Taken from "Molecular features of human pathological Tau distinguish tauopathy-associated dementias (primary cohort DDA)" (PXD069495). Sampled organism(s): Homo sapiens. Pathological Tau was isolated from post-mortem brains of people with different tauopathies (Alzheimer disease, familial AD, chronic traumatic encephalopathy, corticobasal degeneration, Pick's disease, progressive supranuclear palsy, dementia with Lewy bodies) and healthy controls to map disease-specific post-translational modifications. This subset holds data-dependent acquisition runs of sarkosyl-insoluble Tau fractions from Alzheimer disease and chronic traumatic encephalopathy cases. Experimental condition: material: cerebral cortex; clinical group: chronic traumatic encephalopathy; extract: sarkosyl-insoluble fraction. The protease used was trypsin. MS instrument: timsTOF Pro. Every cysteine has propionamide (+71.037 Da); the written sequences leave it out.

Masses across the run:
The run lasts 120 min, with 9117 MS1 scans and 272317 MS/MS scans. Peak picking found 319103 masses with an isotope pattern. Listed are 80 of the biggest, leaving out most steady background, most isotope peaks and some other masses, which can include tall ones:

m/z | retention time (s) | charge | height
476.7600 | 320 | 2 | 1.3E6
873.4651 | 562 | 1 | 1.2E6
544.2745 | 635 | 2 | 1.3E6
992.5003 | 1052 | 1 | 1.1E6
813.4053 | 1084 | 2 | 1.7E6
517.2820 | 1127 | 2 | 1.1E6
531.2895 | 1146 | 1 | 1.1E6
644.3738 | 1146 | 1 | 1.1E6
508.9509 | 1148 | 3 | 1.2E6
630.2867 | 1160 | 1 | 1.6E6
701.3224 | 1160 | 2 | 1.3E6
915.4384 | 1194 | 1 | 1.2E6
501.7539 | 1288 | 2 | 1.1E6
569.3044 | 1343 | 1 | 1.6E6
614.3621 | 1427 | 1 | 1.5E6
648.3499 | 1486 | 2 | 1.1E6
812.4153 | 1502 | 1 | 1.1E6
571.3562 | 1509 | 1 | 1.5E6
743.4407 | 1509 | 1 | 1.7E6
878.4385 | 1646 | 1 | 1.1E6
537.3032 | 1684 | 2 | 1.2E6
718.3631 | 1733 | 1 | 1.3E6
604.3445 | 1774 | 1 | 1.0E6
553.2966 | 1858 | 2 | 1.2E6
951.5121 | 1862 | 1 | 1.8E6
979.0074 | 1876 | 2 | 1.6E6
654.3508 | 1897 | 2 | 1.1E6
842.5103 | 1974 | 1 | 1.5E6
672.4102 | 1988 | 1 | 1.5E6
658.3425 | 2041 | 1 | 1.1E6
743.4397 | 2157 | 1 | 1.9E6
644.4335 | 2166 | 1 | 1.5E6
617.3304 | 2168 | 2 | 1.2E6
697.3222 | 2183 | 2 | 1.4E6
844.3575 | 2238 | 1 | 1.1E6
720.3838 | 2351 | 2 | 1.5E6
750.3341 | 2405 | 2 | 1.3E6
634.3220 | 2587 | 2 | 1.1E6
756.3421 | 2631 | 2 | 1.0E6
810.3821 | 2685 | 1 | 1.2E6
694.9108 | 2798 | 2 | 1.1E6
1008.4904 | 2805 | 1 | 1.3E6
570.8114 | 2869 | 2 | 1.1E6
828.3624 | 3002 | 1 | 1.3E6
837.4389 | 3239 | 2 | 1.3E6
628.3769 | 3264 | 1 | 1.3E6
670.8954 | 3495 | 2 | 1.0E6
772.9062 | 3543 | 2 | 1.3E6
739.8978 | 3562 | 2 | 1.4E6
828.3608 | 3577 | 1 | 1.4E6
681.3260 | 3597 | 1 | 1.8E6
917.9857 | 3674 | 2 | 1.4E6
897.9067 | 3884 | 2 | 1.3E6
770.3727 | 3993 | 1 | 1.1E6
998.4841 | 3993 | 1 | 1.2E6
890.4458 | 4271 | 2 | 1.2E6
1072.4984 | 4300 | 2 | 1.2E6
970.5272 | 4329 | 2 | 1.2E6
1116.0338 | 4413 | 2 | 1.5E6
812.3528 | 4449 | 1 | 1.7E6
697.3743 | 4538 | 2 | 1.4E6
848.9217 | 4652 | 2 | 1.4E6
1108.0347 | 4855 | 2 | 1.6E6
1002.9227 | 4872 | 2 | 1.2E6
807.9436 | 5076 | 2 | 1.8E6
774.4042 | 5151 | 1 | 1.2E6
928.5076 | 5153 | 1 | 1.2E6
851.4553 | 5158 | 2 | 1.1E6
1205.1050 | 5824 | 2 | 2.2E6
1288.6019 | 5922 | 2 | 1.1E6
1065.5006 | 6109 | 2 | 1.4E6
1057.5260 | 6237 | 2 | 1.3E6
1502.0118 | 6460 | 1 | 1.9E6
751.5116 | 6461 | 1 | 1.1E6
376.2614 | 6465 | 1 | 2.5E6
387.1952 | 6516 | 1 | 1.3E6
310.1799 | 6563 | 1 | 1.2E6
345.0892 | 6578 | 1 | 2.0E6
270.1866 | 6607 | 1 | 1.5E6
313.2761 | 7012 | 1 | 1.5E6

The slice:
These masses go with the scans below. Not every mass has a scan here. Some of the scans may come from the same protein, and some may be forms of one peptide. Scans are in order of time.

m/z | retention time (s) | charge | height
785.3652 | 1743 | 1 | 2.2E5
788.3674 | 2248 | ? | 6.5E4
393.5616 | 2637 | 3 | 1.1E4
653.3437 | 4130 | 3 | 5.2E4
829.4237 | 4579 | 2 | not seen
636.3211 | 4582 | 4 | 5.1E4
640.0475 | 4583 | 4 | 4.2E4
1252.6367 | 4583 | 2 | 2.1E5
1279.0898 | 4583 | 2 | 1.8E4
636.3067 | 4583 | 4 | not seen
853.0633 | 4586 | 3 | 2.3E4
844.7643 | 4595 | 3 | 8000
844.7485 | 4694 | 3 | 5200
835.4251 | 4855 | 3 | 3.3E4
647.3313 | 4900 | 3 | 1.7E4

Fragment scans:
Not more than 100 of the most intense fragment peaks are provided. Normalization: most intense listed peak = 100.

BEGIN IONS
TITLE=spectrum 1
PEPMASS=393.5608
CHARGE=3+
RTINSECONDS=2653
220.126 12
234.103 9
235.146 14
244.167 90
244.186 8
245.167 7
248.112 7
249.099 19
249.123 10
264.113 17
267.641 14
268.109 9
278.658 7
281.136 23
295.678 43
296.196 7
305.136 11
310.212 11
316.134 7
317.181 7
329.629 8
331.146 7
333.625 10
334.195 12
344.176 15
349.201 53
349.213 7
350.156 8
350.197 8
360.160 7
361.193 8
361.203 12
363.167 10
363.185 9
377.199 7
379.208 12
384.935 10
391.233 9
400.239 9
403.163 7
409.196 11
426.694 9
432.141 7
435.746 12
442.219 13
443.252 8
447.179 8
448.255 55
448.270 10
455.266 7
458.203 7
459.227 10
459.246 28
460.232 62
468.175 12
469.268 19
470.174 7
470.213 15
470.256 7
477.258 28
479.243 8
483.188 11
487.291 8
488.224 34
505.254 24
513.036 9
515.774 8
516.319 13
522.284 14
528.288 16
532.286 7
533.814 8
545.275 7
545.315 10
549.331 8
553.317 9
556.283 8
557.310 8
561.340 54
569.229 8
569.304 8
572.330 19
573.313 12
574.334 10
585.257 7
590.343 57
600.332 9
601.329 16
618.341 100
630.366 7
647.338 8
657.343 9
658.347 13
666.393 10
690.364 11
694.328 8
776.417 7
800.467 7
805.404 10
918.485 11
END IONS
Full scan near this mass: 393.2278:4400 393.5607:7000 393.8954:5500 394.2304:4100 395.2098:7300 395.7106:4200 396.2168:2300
Assignment: LQHGS(-18.01)ILGFPK
Chance of being right: 0.85
Lower-ranked matches: other - 0.15
Ion assignments: 618.341 [b6]; 244.167 [y2]; 590.343 [a6]; 448.255 [y4]; 561.340 [y5]; 488.224 [b5-NH3]; 459.246 [b9-H2O^2+]; 477.258 [a5]; 505.254 [b5]; 469.268 [y9^2+]; 379.208 [b3]; 361.203 [b3-H2O]; 918.485 [b9-NH3]; 391.233 [y3]; 600.332 [b6-H2O]; 800.467 [y8]; 296.196 [int(S(-18.01)IL)]

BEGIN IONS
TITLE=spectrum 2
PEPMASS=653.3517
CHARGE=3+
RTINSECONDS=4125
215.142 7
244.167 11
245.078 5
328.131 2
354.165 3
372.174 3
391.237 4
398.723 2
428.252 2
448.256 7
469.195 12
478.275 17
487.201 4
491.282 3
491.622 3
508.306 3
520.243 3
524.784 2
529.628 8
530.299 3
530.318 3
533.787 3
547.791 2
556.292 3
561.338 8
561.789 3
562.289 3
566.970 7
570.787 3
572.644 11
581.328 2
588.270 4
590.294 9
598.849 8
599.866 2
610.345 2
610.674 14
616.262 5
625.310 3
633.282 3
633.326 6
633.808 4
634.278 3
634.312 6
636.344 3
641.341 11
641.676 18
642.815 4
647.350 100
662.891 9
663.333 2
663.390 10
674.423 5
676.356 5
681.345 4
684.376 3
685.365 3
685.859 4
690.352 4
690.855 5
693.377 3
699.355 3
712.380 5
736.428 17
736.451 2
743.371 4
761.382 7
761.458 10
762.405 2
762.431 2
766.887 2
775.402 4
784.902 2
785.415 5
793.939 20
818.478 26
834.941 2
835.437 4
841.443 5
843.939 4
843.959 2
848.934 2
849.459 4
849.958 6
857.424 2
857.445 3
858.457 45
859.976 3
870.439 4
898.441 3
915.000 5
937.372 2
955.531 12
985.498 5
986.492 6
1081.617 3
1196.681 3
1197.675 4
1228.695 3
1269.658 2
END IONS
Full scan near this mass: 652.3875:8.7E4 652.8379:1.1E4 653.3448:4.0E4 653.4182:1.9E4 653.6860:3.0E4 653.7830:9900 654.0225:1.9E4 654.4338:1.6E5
Compared with scan 1, the neutral mass is about 779.37 Da heavier. Recurring here: scan 1's y2, y3, y4 and y5.
Assignment: ELEDFKLQHGSILGFPK
Chance of being right: 0.99
Lower-ranked matches: none found
Ion assignments: 647.350 [parent-H2O^3+]; 858.457 [y15^2+]; 818.478 [y8]; 793.939 [y14^2+]; 736.428 [y13^2+]; 478.275 [y9^2+]; 469.195 [b4-H2O]; 955.531 [y9]; 244.167 [y2]; 572.644 [y15^3+]; 663.390 [y12^2+ iso1]; 761.458 [y7]; 590.294 [b10-H2O^2+]; 662.891 [y12^2+]; 598.849 [y11^2+]; 561.338 [y5]; 529.628 [y14^3+]; 448.256 [y4]; 215.142 [a2]; 849.958 [y15-NH3^2+]; 986.492 [b8-NH3]; 634.312 [b11-NH3^2+]; 674.423 [y6]; 690.855 [b12-NH3^2+]; 245.078 [int(ED)]; 985.498 [b8-H2O]; 785.415 [y14-NH3^2+]; 915.000 [y16^2+]; 616.262 [b5-H2O]; 775.402 [b14-H2O^2+]; 690.352 [b12-H2O^2+]; 487.201 [b4]; 642.815 [b11^2+]; 849.459 [y15-H2O^2+]; 391.237 [y3]; 633.808 [b11-H2O^2+]; 372.174 [b3]; 562.289 [b9-H2O^2+ iso1]; 561.789 [b9-H2O^2+]; 533.787 [y10-NH3^2+]; 634.278 [b5]; 699.355 [b12^2+]; 570.787 [b9^2+]; 520.243 [int(EDFK)]; 1196.681 [y11]; 857.445 [b7-H2O]; 354.165 [b3-H2O]; 848.934 [b15-H2O^2+]

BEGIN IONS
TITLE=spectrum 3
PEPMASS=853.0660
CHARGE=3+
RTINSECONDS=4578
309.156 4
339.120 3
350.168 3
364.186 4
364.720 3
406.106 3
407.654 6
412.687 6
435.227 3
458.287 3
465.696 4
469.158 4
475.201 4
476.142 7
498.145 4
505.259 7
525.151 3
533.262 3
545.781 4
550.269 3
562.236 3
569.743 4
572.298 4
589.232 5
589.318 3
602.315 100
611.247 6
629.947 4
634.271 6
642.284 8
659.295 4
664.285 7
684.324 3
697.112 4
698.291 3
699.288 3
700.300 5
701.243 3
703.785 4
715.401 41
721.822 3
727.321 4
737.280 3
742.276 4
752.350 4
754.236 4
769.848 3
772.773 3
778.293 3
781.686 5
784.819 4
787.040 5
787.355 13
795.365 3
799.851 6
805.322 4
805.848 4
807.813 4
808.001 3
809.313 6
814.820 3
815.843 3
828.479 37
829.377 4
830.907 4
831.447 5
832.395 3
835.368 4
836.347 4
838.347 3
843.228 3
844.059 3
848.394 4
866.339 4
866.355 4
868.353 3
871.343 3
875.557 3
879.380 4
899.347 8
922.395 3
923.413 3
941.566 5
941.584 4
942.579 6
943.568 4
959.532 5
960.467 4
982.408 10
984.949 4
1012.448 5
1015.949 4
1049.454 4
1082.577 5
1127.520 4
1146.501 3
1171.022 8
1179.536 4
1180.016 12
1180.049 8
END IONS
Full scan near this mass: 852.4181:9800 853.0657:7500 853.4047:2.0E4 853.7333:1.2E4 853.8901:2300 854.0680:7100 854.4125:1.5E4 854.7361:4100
Assignment: AKPYEGSILEADCDILIPAASEK plus an iron(III) ion in place of three protons (+52.911 Da), site not determined
Chance of being right: 0.40
Lower-ranked matches: other - 0.60
Ion assignments: 602.315 [y6]; 715.401 [y7]; 828.479 [y8]; 642.284 [y11^2+]; 1171.022 [y21-NH3^2+]; 505.259 [y5]; 941.566 [y9]; 959.532 [b9]; 1049.454 [y19^2+]; 984.949 [y18^2+]; 1179.536 [y21^2+]

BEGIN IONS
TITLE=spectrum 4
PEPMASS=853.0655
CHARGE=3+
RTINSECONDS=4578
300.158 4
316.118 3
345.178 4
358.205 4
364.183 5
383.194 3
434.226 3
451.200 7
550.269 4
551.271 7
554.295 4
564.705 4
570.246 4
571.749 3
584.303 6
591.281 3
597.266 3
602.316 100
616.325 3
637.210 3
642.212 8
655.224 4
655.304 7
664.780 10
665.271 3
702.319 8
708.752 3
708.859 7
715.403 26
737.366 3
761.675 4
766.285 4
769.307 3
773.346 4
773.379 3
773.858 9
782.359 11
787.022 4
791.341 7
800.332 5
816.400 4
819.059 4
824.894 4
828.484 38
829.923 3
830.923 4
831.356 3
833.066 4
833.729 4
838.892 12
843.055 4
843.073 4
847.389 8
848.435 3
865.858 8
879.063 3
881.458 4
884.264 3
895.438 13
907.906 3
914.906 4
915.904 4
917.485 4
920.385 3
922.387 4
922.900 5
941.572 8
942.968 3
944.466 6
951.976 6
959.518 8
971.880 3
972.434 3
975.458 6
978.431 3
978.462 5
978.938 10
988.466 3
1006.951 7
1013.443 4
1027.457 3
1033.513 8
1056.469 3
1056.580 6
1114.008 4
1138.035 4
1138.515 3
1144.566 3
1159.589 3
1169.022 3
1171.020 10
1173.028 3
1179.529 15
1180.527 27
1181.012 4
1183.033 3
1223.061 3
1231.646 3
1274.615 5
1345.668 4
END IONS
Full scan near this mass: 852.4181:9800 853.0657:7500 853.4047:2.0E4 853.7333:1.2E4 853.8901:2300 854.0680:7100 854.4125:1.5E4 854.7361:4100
Assignment: AKPYEGSILEADCDILIPAASEK and an iron(III) ion in place of three protons (+52.911 Da), position not fixed by the fragments
Chance of being right: 0.90
Lower-ranked matches: none found
Ion assignments: 602.316 [y6]; 828.484 [y8]; 715.403 [y7]; 1179.529 [y21^2+]; 1171.020 [y21-NH3^2+]; 847.389 [parent-NH3^3+]; 941.572 [y9]; 642.212 [b5]; 708.859 [y13^2+]; 584.303 [y6-H2O]; 358.205 [y7^2+]; 345.178 [y3-H2O]; 1345.668 [y12]; 316.118 [int(EAD)]; 978.431 [b17^2+]; 829.923 [y15^2+]; 434.226 [y4]; 773.379 [y14^2+]

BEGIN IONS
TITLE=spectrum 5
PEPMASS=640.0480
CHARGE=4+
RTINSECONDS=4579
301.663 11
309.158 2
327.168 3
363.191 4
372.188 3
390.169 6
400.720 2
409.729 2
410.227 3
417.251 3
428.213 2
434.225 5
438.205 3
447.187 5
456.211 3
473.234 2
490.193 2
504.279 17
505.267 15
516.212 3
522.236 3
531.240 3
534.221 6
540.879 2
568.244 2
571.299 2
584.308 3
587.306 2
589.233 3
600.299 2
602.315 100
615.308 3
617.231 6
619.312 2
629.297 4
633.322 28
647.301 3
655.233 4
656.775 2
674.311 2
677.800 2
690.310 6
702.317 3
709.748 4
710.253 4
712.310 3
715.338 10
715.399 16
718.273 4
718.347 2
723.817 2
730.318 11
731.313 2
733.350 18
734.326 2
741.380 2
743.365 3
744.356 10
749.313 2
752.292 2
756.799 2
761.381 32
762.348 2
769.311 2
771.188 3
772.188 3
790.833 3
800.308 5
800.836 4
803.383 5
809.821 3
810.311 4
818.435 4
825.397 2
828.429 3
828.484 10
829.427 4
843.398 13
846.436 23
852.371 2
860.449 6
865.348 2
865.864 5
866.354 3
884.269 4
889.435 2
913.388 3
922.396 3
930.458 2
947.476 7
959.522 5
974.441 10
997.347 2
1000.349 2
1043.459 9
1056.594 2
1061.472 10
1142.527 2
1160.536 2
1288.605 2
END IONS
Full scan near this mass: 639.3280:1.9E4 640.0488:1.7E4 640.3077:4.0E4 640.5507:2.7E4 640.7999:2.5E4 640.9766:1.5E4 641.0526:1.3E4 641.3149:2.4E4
Assignment: AKPYEGSILEADCDILIPAASEK plus an iron(III) ion in place of three protons (+52.911 Da), site not determined
Chance of being right: 0.40
Lower-ranked matches: other - 0.60
Ion assignments: 602.315 [y6]; 846.436 [b8]; 733.350 [b7]; 715.399 [y7]; 505.267 [y5]; 301.663 [y6^2+]; 715.338 [b7-H2O]; 828.484 [y8]; 534.221 [int(PYEGS)]; 390.169 [int(PYE)]; 447.187 [int(PYEG)]; 959.522 [b9]; 434.225 [y4]; 363.191 [y3]; 629.297 [b6-NH3]; 456.211 [int(PAASE)]; 647.301 [int(PYEGSI)]; 828.429 [b8-H2O]; 327.168 [int(PAAS)]; 584.308 [y6-H2O]; 913.388 [b16-NH3^2+]; 790.833 [y14-H2O^2+]; 1056.594 [y10]; 865.348 [b15^2+]

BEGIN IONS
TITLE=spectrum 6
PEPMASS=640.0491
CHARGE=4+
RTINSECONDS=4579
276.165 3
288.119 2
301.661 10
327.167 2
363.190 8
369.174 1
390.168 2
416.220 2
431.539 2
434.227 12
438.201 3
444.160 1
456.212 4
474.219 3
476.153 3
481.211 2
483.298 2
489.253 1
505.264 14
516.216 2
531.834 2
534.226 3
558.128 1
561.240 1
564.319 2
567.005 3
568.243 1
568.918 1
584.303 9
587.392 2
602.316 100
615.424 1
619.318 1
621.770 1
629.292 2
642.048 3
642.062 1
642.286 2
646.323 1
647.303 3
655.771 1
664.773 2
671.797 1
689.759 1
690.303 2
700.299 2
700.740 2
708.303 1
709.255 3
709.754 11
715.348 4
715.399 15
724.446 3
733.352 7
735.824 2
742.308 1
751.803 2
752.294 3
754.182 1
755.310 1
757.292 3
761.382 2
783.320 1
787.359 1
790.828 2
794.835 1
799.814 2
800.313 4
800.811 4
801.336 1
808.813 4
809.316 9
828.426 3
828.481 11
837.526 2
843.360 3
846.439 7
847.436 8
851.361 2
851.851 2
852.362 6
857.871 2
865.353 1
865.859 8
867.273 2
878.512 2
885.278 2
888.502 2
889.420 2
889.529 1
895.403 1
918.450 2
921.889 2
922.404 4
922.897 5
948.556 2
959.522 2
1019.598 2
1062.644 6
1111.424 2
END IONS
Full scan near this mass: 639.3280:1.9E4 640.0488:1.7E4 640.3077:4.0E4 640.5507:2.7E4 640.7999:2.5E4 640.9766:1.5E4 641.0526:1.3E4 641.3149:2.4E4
Same neutral mass as scan 4, at another charge and at about the same time. A modification may sit on another residue here, which would move the fragments between the two sites. Recurring here: scan 4's y4, y6, y7 and y8.
Assignment: AKPYEGSILEADCDILIPAASEK, carrying an iron(III) ion in place of three protons (+52.911 Da) at an undetermined site
Chance of being right: 0.90
Lower-ranked matches: none found
Ion assignments: 602.316 [y6]; 715.399 [y7]; 505.264 [y5]; 434.227 [y4]; 828.481 [y8]; 301.661 [y6^2+]; 584.303 [y6-H2O]; 363.190 [y3]; 847.436 [b8 iso1]; 846.439 [b8]; 733.352 [b7]; 808.813 [b14^2+]; 456.212 [int(PAASE)]; 800.811 [b14-H2O^2+ iso2]; 715.348 [b7-H2O]; 800.313 [b14-H2O^2+ iso1]; 828.426 [b8-H2O]; 647.303 [int(PYEGSI)]; 327.167 [int(PAAS)]; 390.168 [int(PYE)]; 288.119 [int(ASE)]; 629.292 [b6-NH3]; 959.522 [b9]; 799.814 [b14-H2O^2+]; 416.220 [y4-H2O]; 790.828 [y14-H2O^2+]; 921.889 [b16^2+]; 642.286 [y11^2+]; 646.323 [b6]; 865.353 [b15^2+]

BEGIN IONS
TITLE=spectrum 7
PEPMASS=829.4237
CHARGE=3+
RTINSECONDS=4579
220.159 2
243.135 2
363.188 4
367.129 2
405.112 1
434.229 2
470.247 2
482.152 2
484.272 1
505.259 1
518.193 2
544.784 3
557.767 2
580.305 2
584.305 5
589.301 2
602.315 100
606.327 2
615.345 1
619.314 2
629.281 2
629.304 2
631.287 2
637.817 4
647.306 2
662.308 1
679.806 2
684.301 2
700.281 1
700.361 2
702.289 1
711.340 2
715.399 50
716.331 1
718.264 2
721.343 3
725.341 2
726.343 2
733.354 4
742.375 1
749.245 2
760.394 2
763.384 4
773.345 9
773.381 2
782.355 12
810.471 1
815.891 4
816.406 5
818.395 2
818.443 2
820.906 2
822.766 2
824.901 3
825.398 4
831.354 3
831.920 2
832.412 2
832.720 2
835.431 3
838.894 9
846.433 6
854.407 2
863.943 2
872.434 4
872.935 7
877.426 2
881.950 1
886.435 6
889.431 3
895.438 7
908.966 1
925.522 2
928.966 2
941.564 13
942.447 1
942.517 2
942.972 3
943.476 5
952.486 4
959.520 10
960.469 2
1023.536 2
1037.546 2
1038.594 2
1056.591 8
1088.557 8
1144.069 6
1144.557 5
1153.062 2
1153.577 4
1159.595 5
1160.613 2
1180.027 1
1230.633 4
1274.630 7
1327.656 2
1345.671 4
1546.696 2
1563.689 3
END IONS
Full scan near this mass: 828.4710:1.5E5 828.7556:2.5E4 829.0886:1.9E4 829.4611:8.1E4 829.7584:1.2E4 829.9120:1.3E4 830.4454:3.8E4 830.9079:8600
Assignment: no peptide assigned

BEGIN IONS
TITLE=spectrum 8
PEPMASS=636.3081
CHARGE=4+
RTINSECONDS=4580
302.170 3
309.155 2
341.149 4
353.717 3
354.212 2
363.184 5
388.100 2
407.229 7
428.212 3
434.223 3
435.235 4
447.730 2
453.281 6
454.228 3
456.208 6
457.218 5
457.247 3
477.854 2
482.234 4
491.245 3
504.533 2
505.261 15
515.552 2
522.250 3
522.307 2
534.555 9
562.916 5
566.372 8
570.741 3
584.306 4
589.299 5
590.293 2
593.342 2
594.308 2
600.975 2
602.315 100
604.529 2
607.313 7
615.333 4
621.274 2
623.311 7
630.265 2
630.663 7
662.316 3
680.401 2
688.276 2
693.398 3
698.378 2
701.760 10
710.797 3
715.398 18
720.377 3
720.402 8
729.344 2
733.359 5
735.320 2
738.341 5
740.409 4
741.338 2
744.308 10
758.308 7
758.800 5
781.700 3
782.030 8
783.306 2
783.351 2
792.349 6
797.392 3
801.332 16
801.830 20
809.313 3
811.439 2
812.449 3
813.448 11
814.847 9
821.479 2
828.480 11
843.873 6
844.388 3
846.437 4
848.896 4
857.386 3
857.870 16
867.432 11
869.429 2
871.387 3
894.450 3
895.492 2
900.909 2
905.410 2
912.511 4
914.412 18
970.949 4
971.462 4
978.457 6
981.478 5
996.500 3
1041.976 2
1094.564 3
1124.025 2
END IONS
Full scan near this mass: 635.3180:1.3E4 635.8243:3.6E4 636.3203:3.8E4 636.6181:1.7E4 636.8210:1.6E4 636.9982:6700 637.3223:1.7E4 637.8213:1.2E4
Compared with scan 6, this peptide measures about 14.96 Da lighter. Recurring here: scan 6's b7, b8, y3, y4, y5, y6, y7 and y8. Moved by the same mass, divided by the ion's charge: that scan's b14^2+ to 801.332, b15^2+ to 857.870, b16^2+ to 914.412.
Assignment: AKPYEGSILEADCDILIPAASEK + a calcium ion in place of two protons (+37.947 Da) (site open)
Chance of being right: 0.90
Lower-ranked matches: none found
Ion assignments: 602.315 [y6]; 801.830 [b14^2+ iso1]; 914.412 [b16^2+]; 715.398 [y7]; 801.332 [b14^2+]; 857.870 [b15^2+]; 505.261 [y5]; 828.480 [y8]; 607.313 [y11-NH3^2+]; 456.208 [int(PAASE)]; 792.349 [y14^2+]; 363.184 [y3]; 733.359 [b7]; 589.299 [b5]; 584.306 [y6-H2O]; 970.949 [b17^2+]; 848.896 [y15^2+]; 846.437 [b8]; 434.223 [y4]; 1041.976 [y19^2+]; 905.410 [b16-H2O^2+]; 698.378 [y7-NH3]; 783.351 [y14-H2O^2+]

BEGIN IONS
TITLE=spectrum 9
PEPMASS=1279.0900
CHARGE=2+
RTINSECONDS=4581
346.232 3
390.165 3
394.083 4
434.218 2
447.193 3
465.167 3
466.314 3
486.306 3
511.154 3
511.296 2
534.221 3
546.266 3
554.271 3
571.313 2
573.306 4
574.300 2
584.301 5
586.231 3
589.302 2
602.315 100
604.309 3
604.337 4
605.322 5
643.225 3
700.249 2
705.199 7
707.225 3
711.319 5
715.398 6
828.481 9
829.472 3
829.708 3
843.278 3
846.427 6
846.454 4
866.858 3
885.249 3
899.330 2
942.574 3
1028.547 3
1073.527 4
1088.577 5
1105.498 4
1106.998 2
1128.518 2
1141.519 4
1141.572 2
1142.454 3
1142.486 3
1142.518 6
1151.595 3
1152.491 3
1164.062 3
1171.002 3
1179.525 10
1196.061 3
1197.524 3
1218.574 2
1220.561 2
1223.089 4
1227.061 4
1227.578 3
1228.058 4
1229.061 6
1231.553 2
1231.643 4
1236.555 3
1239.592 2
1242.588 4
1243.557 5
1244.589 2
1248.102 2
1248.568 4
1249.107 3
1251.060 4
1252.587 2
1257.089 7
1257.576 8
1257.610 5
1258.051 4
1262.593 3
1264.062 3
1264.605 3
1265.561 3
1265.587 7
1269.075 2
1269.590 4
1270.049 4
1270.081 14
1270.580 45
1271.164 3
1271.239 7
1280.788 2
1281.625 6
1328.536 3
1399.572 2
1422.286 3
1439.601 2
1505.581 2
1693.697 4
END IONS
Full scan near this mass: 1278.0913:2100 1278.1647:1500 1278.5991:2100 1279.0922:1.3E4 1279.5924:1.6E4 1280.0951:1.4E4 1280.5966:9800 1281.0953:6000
Assignment: AKPYEGSILEADCDILIPAASEK with an iron(III) ion in place of three protons (+52.911 Da); the site is not settled
Chance of being right: 0.40
Lower-ranked matches: other - 0.60
Ion assignments: 602.315 [y6]; 1270.580 [parent-NH3^2+]; 1270.081 [parent-H2O^2+]; 1179.525 [y21^2+]; 828.481 [y8]; 846.427 [b8]; 715.398 [y7]; 1088.577 [b10]; 584.301 [y6-H2O]; 1243.557 [y22^2+]; 1141.519 [b21^2+]; 1197.524 [b22-NH3^2+]; 1171.002 [y21-NH3^2+]; 534.221 [int(PYEGS)]; 390.165 [int(PYE)]; 589.302 [b5]; 1141.572 [b11-H2O]; 434.218 [y4]

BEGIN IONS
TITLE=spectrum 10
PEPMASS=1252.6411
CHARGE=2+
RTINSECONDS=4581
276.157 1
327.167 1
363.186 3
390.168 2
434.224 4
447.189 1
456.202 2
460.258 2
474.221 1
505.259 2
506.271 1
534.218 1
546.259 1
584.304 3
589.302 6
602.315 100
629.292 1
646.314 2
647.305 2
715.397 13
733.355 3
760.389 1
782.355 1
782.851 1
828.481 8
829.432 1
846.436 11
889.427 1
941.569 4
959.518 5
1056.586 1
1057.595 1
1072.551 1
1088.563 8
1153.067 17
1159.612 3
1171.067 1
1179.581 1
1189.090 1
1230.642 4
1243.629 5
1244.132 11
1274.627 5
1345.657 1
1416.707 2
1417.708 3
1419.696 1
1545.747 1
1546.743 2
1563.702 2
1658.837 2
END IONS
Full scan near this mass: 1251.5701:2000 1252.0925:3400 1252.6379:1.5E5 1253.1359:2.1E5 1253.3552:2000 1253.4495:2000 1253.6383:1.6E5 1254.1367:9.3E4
Relative to scan 8, this peptide measures about 37.94 Da lighter. Shared peaks include that scan's b7, b8, y3, y4, y5, y6, y7 and y8. Shifted by that mass, divided by the ion's charge: that scan's b14^2+ to 782.355.
Assignment: AKPYEGSILEADCDILIPAASEK
Chance of being right: 0.99
Lower-ranked matches: none found
Ion assignments: 602.315 [y6]; 1153.067 [y21^2+]; 715.397 [y7]; 846.436 [b8]; 1244.132 [parent-NH3^2+]; 828.481 [y8]; 1088.563 [b10]; 589.302 [b5]; 1243.629 [parent-H2O^2+]; 1274.627 [b12]; 959.518 [b9]; 941.569 [y9]; 434.224 [y4]; 1230.642 [y11]; 1159.612 [b11]; 584.304 [y6-H2O]; 733.355 [b7]; 1417.708 [y13 iso1]; 363.186 [y3]; 1658.837 [y15]; 390.168 [int(PYE)]; 646.314 [b6]; 1416.707 [y13]; 505.259 [y5]; 647.305 [int(PYEGSI)]; 1563.702 [b14]; 460.258 [b4]; 1546.743 [y14 iso1]; 782.851 [b14^2+ iso1]; 629.292 [b6-NH3]; 276.157 [y2]; 534.218 [int(PYEGS)]; 1345.657 [y12]; 1179.581 [b22^2+]; 1057.595 [y10 iso1]; 1171.067 [b22-NH3^2+]; 782.355 [b14^2+]; 327.167 [int(PAAS)]; 447.189 [int(PYEG)]; 1545.747 [y14]; 1056.586 [y10]

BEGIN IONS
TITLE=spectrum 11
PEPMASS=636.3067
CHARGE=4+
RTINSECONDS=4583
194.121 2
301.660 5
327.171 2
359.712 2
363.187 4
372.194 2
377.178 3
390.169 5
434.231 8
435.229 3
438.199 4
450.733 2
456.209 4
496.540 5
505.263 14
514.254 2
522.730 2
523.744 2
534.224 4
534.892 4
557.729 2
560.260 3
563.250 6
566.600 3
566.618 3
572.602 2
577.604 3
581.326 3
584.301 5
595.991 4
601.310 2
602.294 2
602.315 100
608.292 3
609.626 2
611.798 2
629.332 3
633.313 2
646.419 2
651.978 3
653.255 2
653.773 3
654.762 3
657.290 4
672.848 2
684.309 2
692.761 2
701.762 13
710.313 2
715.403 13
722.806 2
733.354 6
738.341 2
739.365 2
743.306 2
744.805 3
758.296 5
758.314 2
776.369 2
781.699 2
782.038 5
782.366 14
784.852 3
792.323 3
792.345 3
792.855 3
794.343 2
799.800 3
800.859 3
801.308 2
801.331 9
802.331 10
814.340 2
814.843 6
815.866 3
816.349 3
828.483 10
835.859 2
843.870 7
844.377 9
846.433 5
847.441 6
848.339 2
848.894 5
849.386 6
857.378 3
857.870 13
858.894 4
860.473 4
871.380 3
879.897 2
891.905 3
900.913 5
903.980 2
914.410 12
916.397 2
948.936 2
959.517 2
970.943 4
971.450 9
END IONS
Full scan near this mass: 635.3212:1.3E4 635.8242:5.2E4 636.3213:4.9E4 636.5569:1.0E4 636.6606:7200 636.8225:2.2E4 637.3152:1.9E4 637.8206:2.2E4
The same precursor as scan 8 and at about the same time. A modification may sit on another residue here, which would move the fragments between the two sites. Recurring here: scan 8's y3, y4, y5, y6, y7, y8, y14^2+ and y15^2+.
Assignment: AKPYEGSILEADCDILIPAASEK with a calcium ion in place of two protons (+37.947 Da) (unlocalised)
Chance of being right: 0.90
Lower-ranked matches: none found
Ion assignments: 602.315 [y6]; 505.263 [y5]; 857.870 [b15^2+]; 715.403 [y7]; 914.410 [b16^2+]; 828.483 [y8]; 801.331 [b14^2+]; 971.450 [b17^2+ iso1]; 434.231 [y4]; 733.354 [b7]; 301.660 [y6^2+]; 584.301 [y6-H2O]; 390.169 [int(PYE)]; 846.433 [b8]; 848.894 [y15^2+]; 456.209 [int(PAASE)]; 970.943 [b17^2+]; 363.187 [y3]; 534.224 [int(PYEGS)]; 792.323 [b14-H2O^2+]; 792.345 [y14^2+]; 959.517 [b9]; 948.936 [y17^2+]

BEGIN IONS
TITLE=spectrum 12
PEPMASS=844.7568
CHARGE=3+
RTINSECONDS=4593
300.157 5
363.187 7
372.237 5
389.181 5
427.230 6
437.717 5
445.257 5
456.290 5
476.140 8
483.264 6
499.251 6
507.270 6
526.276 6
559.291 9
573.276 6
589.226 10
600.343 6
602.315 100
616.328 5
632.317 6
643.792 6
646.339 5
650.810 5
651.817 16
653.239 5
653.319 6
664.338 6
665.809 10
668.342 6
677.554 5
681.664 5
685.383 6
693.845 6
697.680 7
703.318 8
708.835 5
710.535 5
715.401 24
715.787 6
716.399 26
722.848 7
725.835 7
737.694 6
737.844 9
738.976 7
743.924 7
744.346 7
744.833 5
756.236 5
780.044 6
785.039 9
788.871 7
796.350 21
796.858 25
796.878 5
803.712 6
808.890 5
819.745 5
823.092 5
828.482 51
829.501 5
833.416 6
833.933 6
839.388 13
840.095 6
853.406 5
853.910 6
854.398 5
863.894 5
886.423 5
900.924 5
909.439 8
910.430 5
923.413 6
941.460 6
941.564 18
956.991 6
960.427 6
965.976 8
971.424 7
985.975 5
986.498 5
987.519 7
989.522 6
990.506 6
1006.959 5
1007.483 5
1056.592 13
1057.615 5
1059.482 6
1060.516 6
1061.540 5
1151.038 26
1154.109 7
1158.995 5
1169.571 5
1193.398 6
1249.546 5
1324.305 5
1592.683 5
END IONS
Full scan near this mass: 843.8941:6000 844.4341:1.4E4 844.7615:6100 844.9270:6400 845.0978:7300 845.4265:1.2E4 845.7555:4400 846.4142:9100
Assignment: AKPYEGS(+27.99)ILEADCDILIPAASEK
Chance of being right: 0.15
Lower-ranked matches: (+27.99)-AKPYEGSILEADCDILIPAASEK - 0.15; other - 0.70
Too few site-determining ions to place the modification firmly.
Ion assignments under the best match: 602.315 [y6]; 828.482 [y8]; 796.858 [b14^2+ iso1]; 715.401 [y7]; 796.350 [b14^2+]; 941.564 [y9]; 651.817 [b12^2+]; 1056.592 [y10]; 909.439 [b16^2+]; 965.976 [b17^2+]; 363.187 [y3]; 987.519 [b9]; 664.338 [y12-H2O^2+]; 437.717 [b8^2+]; 900.924 [b16-NH3^2+]; 1169.571 [b11-H2O]

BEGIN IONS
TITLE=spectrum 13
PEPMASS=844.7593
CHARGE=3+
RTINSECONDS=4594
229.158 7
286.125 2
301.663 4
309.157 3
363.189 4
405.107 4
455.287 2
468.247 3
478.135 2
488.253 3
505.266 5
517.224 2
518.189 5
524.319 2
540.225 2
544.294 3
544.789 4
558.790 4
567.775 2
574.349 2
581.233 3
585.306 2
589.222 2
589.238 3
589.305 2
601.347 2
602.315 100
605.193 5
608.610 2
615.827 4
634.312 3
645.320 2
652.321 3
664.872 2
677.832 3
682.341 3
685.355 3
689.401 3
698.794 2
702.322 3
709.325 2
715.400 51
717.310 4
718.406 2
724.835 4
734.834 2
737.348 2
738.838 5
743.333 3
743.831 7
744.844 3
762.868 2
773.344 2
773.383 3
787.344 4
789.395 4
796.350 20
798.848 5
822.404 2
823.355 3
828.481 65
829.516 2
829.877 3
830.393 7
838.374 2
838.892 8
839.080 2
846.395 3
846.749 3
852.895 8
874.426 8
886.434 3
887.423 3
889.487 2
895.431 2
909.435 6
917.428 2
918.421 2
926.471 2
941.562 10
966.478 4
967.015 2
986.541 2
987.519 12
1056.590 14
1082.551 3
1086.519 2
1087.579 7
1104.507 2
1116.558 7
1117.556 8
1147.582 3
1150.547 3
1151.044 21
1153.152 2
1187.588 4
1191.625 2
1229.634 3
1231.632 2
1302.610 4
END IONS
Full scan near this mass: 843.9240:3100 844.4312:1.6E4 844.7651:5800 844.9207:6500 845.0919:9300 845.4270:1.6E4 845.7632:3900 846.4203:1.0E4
Compared with scan 10, this peptide measures about 27.99 Da heavier. Shared peaks include that scan's b5, y3, y5, y6, y7, y8, y9 and y10. Moved by the same mass: scan 10's b8 to 874.426, b9 to 987.519, b10 to 1116.558, b11 to 1187.588, b12 to 1302.610.
Assignment: AKPYEGS(+27.99)ILEADCDILIPAASEK
Chance of being right: 0.50
Lower-ranked matches: (+27.99)-AKPYEGSILEADCDILIPAASEK - 0.30; other - 0.20
Too few site-determining ions to place the modification firmly.
Ion assignments under the best match: 602.315 [y6]; 828.481 [y8]; 715.400 [y7]; 796.350 [b14^2+]; 1056.590 [y10]; 987.519 [b9]; 941.562 [y9]; 852.895 [b15^2+]; 874.426 [b8]; 1117.556 [b10 iso1]; 1116.558 [b10]; 909.435 [b16^2+]; 738.838 [b13^2+]; 505.266 [y5]; 518.189 [int(DCDI)]; 558.790 [b10^2+]; 787.344 [b14-H2O^2+]; 615.827 [y11^2+]; 1187.588 [b11]; 363.189 [y3]; 1302.610 [b12]; 405.107 [int(DCD)]; 301.663 [y6^2+]; 743.333 [b7-H2O]; 773.383 [y14^2+]; 839.080 [parent-NH3^3+]; 585.306 [b11-H2O^2+]; 589.305 [b5]; 455.287 [int(DILI)]

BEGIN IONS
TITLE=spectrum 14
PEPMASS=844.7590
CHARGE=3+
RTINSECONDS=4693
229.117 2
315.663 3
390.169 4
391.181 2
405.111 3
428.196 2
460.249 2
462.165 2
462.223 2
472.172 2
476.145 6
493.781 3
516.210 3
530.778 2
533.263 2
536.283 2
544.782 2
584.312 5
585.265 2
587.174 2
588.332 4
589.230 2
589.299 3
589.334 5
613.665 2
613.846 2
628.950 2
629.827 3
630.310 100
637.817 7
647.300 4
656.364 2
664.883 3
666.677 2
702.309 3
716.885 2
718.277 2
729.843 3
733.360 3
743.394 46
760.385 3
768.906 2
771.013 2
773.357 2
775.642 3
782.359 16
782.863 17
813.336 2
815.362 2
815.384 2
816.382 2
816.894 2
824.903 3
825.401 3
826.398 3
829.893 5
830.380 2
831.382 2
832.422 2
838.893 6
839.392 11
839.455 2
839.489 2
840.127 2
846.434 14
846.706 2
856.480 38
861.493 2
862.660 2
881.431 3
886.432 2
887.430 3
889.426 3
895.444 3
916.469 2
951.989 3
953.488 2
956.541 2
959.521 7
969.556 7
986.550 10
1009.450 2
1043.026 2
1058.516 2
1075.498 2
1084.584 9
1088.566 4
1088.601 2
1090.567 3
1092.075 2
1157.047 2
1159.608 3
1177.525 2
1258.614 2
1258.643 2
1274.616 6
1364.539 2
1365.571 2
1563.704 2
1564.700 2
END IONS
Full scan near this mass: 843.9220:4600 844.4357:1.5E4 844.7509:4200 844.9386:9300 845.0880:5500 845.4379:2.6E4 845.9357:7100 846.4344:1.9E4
Against scan 10, this peptide measures about 27.99 Da heavier. The peaks in common include that scan's b7, b8, b9, b10, b11, b12, b14 and b14^2+. Moved by the same mass: scan 10's y3 to 391.181, y4 to 462.223, y6 to 630.310, y7 to 743.394, y8 to 856.480.
Assignment: AKPYEGSILEADCDILIPAAS(+27.99)EK
Chance of being right: 0.85
Lower-ranked matches: other - 0.15
Ion assignments: 630.310 [y6]; 743.394 [y7]; 856.480 [y8]; 782.863 [b14^2+ iso1]; 782.359 [b14^2+]; 846.434 [b8]; 839.392 [b15^2+ iso1]; 1084.584 [y10]; 959.521 [b9]; 969.556 [y9]; 637.817 [b12^2+]; 1274.616 [b12]; 476.145 [int(ADCD)]; 838.893 [b15^2+]; 829.893 [b15-H2O^2+]; 1088.566 [b10]; 390.169 [int(PYE)]; 895.444 [b16^2+]; 733.360 [b7]; 405.111 [int(DCD)]; 951.989 [b17^2+]; 589.299 [b5]; 315.663 [y6^2+]; 629.827 [y11^2+]; 1159.608 [b11]; 839.455 [y8-NH3]; 1564.700 [b14 iso1]; 773.357 [b14-H2O^2+]; 391.181 [y3]; 462.223 [y4]; 533.263 [y5]; 1563.704 [b14]; 886.432 [b16-H2O^2+]; 229.117 [int(DI)]; 460.249 [b4]; 830.380 [b15-NH3^2+]; 1258.643 [y11]; 544.782 [b10^2+]

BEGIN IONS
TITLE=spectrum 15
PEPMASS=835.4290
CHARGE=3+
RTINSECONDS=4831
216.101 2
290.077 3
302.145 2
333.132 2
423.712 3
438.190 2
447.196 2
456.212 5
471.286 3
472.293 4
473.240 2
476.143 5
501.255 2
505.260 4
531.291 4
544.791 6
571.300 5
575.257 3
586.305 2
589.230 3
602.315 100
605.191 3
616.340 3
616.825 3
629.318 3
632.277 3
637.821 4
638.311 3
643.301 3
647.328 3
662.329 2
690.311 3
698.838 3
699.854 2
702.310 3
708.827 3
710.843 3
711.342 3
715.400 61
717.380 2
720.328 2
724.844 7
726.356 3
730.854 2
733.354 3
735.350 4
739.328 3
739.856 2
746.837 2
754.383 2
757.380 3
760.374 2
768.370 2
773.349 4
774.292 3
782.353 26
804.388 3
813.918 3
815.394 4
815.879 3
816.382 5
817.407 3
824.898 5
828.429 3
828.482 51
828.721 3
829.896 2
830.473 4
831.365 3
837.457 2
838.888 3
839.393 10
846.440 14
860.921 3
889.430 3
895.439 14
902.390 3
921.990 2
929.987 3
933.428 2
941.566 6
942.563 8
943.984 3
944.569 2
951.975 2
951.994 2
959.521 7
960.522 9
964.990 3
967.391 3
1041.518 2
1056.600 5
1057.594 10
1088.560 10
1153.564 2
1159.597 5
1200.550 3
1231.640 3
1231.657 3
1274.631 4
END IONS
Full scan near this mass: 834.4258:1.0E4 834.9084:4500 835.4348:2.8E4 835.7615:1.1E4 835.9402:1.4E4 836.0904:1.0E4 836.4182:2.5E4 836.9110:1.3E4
The same neutral mass as scan 10, in a different charge state, but 4 min later. Recurring here: scan 10's b12, b14^2+, y5, y6, y7, y8, y9 and y10.
Assignment: AKPYEGSILEADCDILIPAASEK
Chance of being right: 0.99
Lower-ranked matches: none found
Ion assignments: 602.315 [y6]; 715.400 [y7]; 828.482 [y8]; 782.353 [b14^2+]; 895.439 [b16^2+]; 846.440 [b8]; 1088.560 [b10]; 724.844 [b13^2+]; 959.521 [b9]; 544.791 [b10^2+]; 941.566 [y9]; 456.212 [int(PAASE)]; 1056.600 [y10]; 1159.597 [b11]; 476.143 [int(ADCD)]; 571.300 [b11-H2O^2+]; 637.821 [b12^2+]; 773.349 [b14-H2O^2+]; 1274.631 [b12]; 505.260 [y5]; 733.354 [b7]; 838.888 [b15^2+]; 929.987 [y17^2+]; 828.429 [b8-H2O]; 471.286 [y9^2+]; 829.896 [b15-H2O^2+]; 699.854 [y13-H2O^2+]; 951.975 [b17^2+]

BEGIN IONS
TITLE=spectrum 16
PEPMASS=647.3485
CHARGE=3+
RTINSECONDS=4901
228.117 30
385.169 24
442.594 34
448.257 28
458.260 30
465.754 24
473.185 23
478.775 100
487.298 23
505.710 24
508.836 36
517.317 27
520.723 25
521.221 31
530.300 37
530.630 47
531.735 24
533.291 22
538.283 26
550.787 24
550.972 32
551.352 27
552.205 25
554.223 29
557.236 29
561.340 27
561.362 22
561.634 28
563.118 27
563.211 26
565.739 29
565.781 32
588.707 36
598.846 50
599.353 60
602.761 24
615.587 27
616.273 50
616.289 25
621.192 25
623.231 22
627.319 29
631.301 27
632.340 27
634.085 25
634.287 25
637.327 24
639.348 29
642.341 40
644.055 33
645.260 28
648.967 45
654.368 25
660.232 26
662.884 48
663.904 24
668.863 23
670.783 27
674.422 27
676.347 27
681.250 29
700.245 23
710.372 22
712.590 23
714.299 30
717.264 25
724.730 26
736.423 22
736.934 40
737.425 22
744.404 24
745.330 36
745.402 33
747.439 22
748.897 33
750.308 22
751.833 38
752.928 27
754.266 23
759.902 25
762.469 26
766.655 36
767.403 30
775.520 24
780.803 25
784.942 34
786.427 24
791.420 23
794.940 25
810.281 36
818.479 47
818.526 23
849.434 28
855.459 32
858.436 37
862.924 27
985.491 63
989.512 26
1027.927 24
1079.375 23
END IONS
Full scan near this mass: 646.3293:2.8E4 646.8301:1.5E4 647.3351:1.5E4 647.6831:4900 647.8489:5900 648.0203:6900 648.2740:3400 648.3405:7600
Assignment: ELED(-18.01)FKLQHGSILGFPK
Chance of being right: 0.30
Lower-ranked matches: E(-18.01)LEDFKLQHGSILGFPK - 0.05; ELE(-18.01)DFKLQHGSILGFPK - 0.05; other - 0.60
Too few site-determining ions to place the modification firmly.
Ion assignments under the best match: 985.491 [b8]; 599.353 [y11^2+ iso1]; 598.846 [y11^2+]; 616.273 [b5]; 662.884 [y12^2+]; 818.479 [y8]; 784.942 [y14^2+]; 448.257 [y4]; 561.340 [y5]; 674.422 [y6]; 654.368 [y12-NH3^2+]; 736.423 [y13^2+]; 533.291 [y10-H2O^2+]

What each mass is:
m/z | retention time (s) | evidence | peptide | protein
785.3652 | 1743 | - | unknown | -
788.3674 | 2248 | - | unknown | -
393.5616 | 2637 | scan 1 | LQHGS(-18.01)ILGFPK | GLUD1 (or a close relative)
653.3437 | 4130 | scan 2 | ELEDFKLQHGSILGFPK | GLUD1 (or a close relative)
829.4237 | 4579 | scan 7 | unknown | -
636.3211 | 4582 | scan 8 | AKPYEGSILEADCDILIPAASEK with a calcium ion in place of two protons (+37.947 Da); the site is not settled | GLUD1
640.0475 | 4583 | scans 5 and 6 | AKPYEGSILEADCDILIPAASEK and an iron(III) ion in place of three protons (+52.911 Da), position not fixed by the fragments | GLUD1
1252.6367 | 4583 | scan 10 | AKPYEGSILEADCDILIPAASEK | GLUD1
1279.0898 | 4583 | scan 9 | AKPYEGSILEADCDILIPAASEK plus an iron(III) ion in place of three protons (+52.911 Da), site not determined (only a guess) | GLUD1, if the peptide is right
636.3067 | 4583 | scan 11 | AKPYEGSILEADCDILIPAASEK + a calcium ion in place of two protons (+37.947 Da) (site open) | GLUD1
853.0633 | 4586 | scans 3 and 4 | AKPYEGSILEADCDILIPAASEK with an iron(III) ion in place of three protons (+52.911 Da); the site is not settled | GLUD1
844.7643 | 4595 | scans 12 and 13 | AKPYEGS(+27.99)ILEADCDILIPAASEK (site uncertain) | GLUD1
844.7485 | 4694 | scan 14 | AKPYEGSILEADCDILIPAAS(+27.99)EK | GLUD1
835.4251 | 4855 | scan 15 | AKPYEGSILEADCDILIPAASEK | GLUD1
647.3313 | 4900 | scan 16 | ELED(-18.01)FKLQHGSILGFPK (only a guess) | GLUD1 (or a close relative), if the peptide is right

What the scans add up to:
- Scans 1, 2, 4, 6, 8, 10, 11, 13, 14 and 15: 3 peptides of Glutamate dehydrogenase 1, mitochondrial (GLUD1, P00367). These scans cover residues 347-386 of its 558 residues. 2 of the peptides could also come from a close relative. Scans 3, 5, 9, 12 and 16 may belong here too.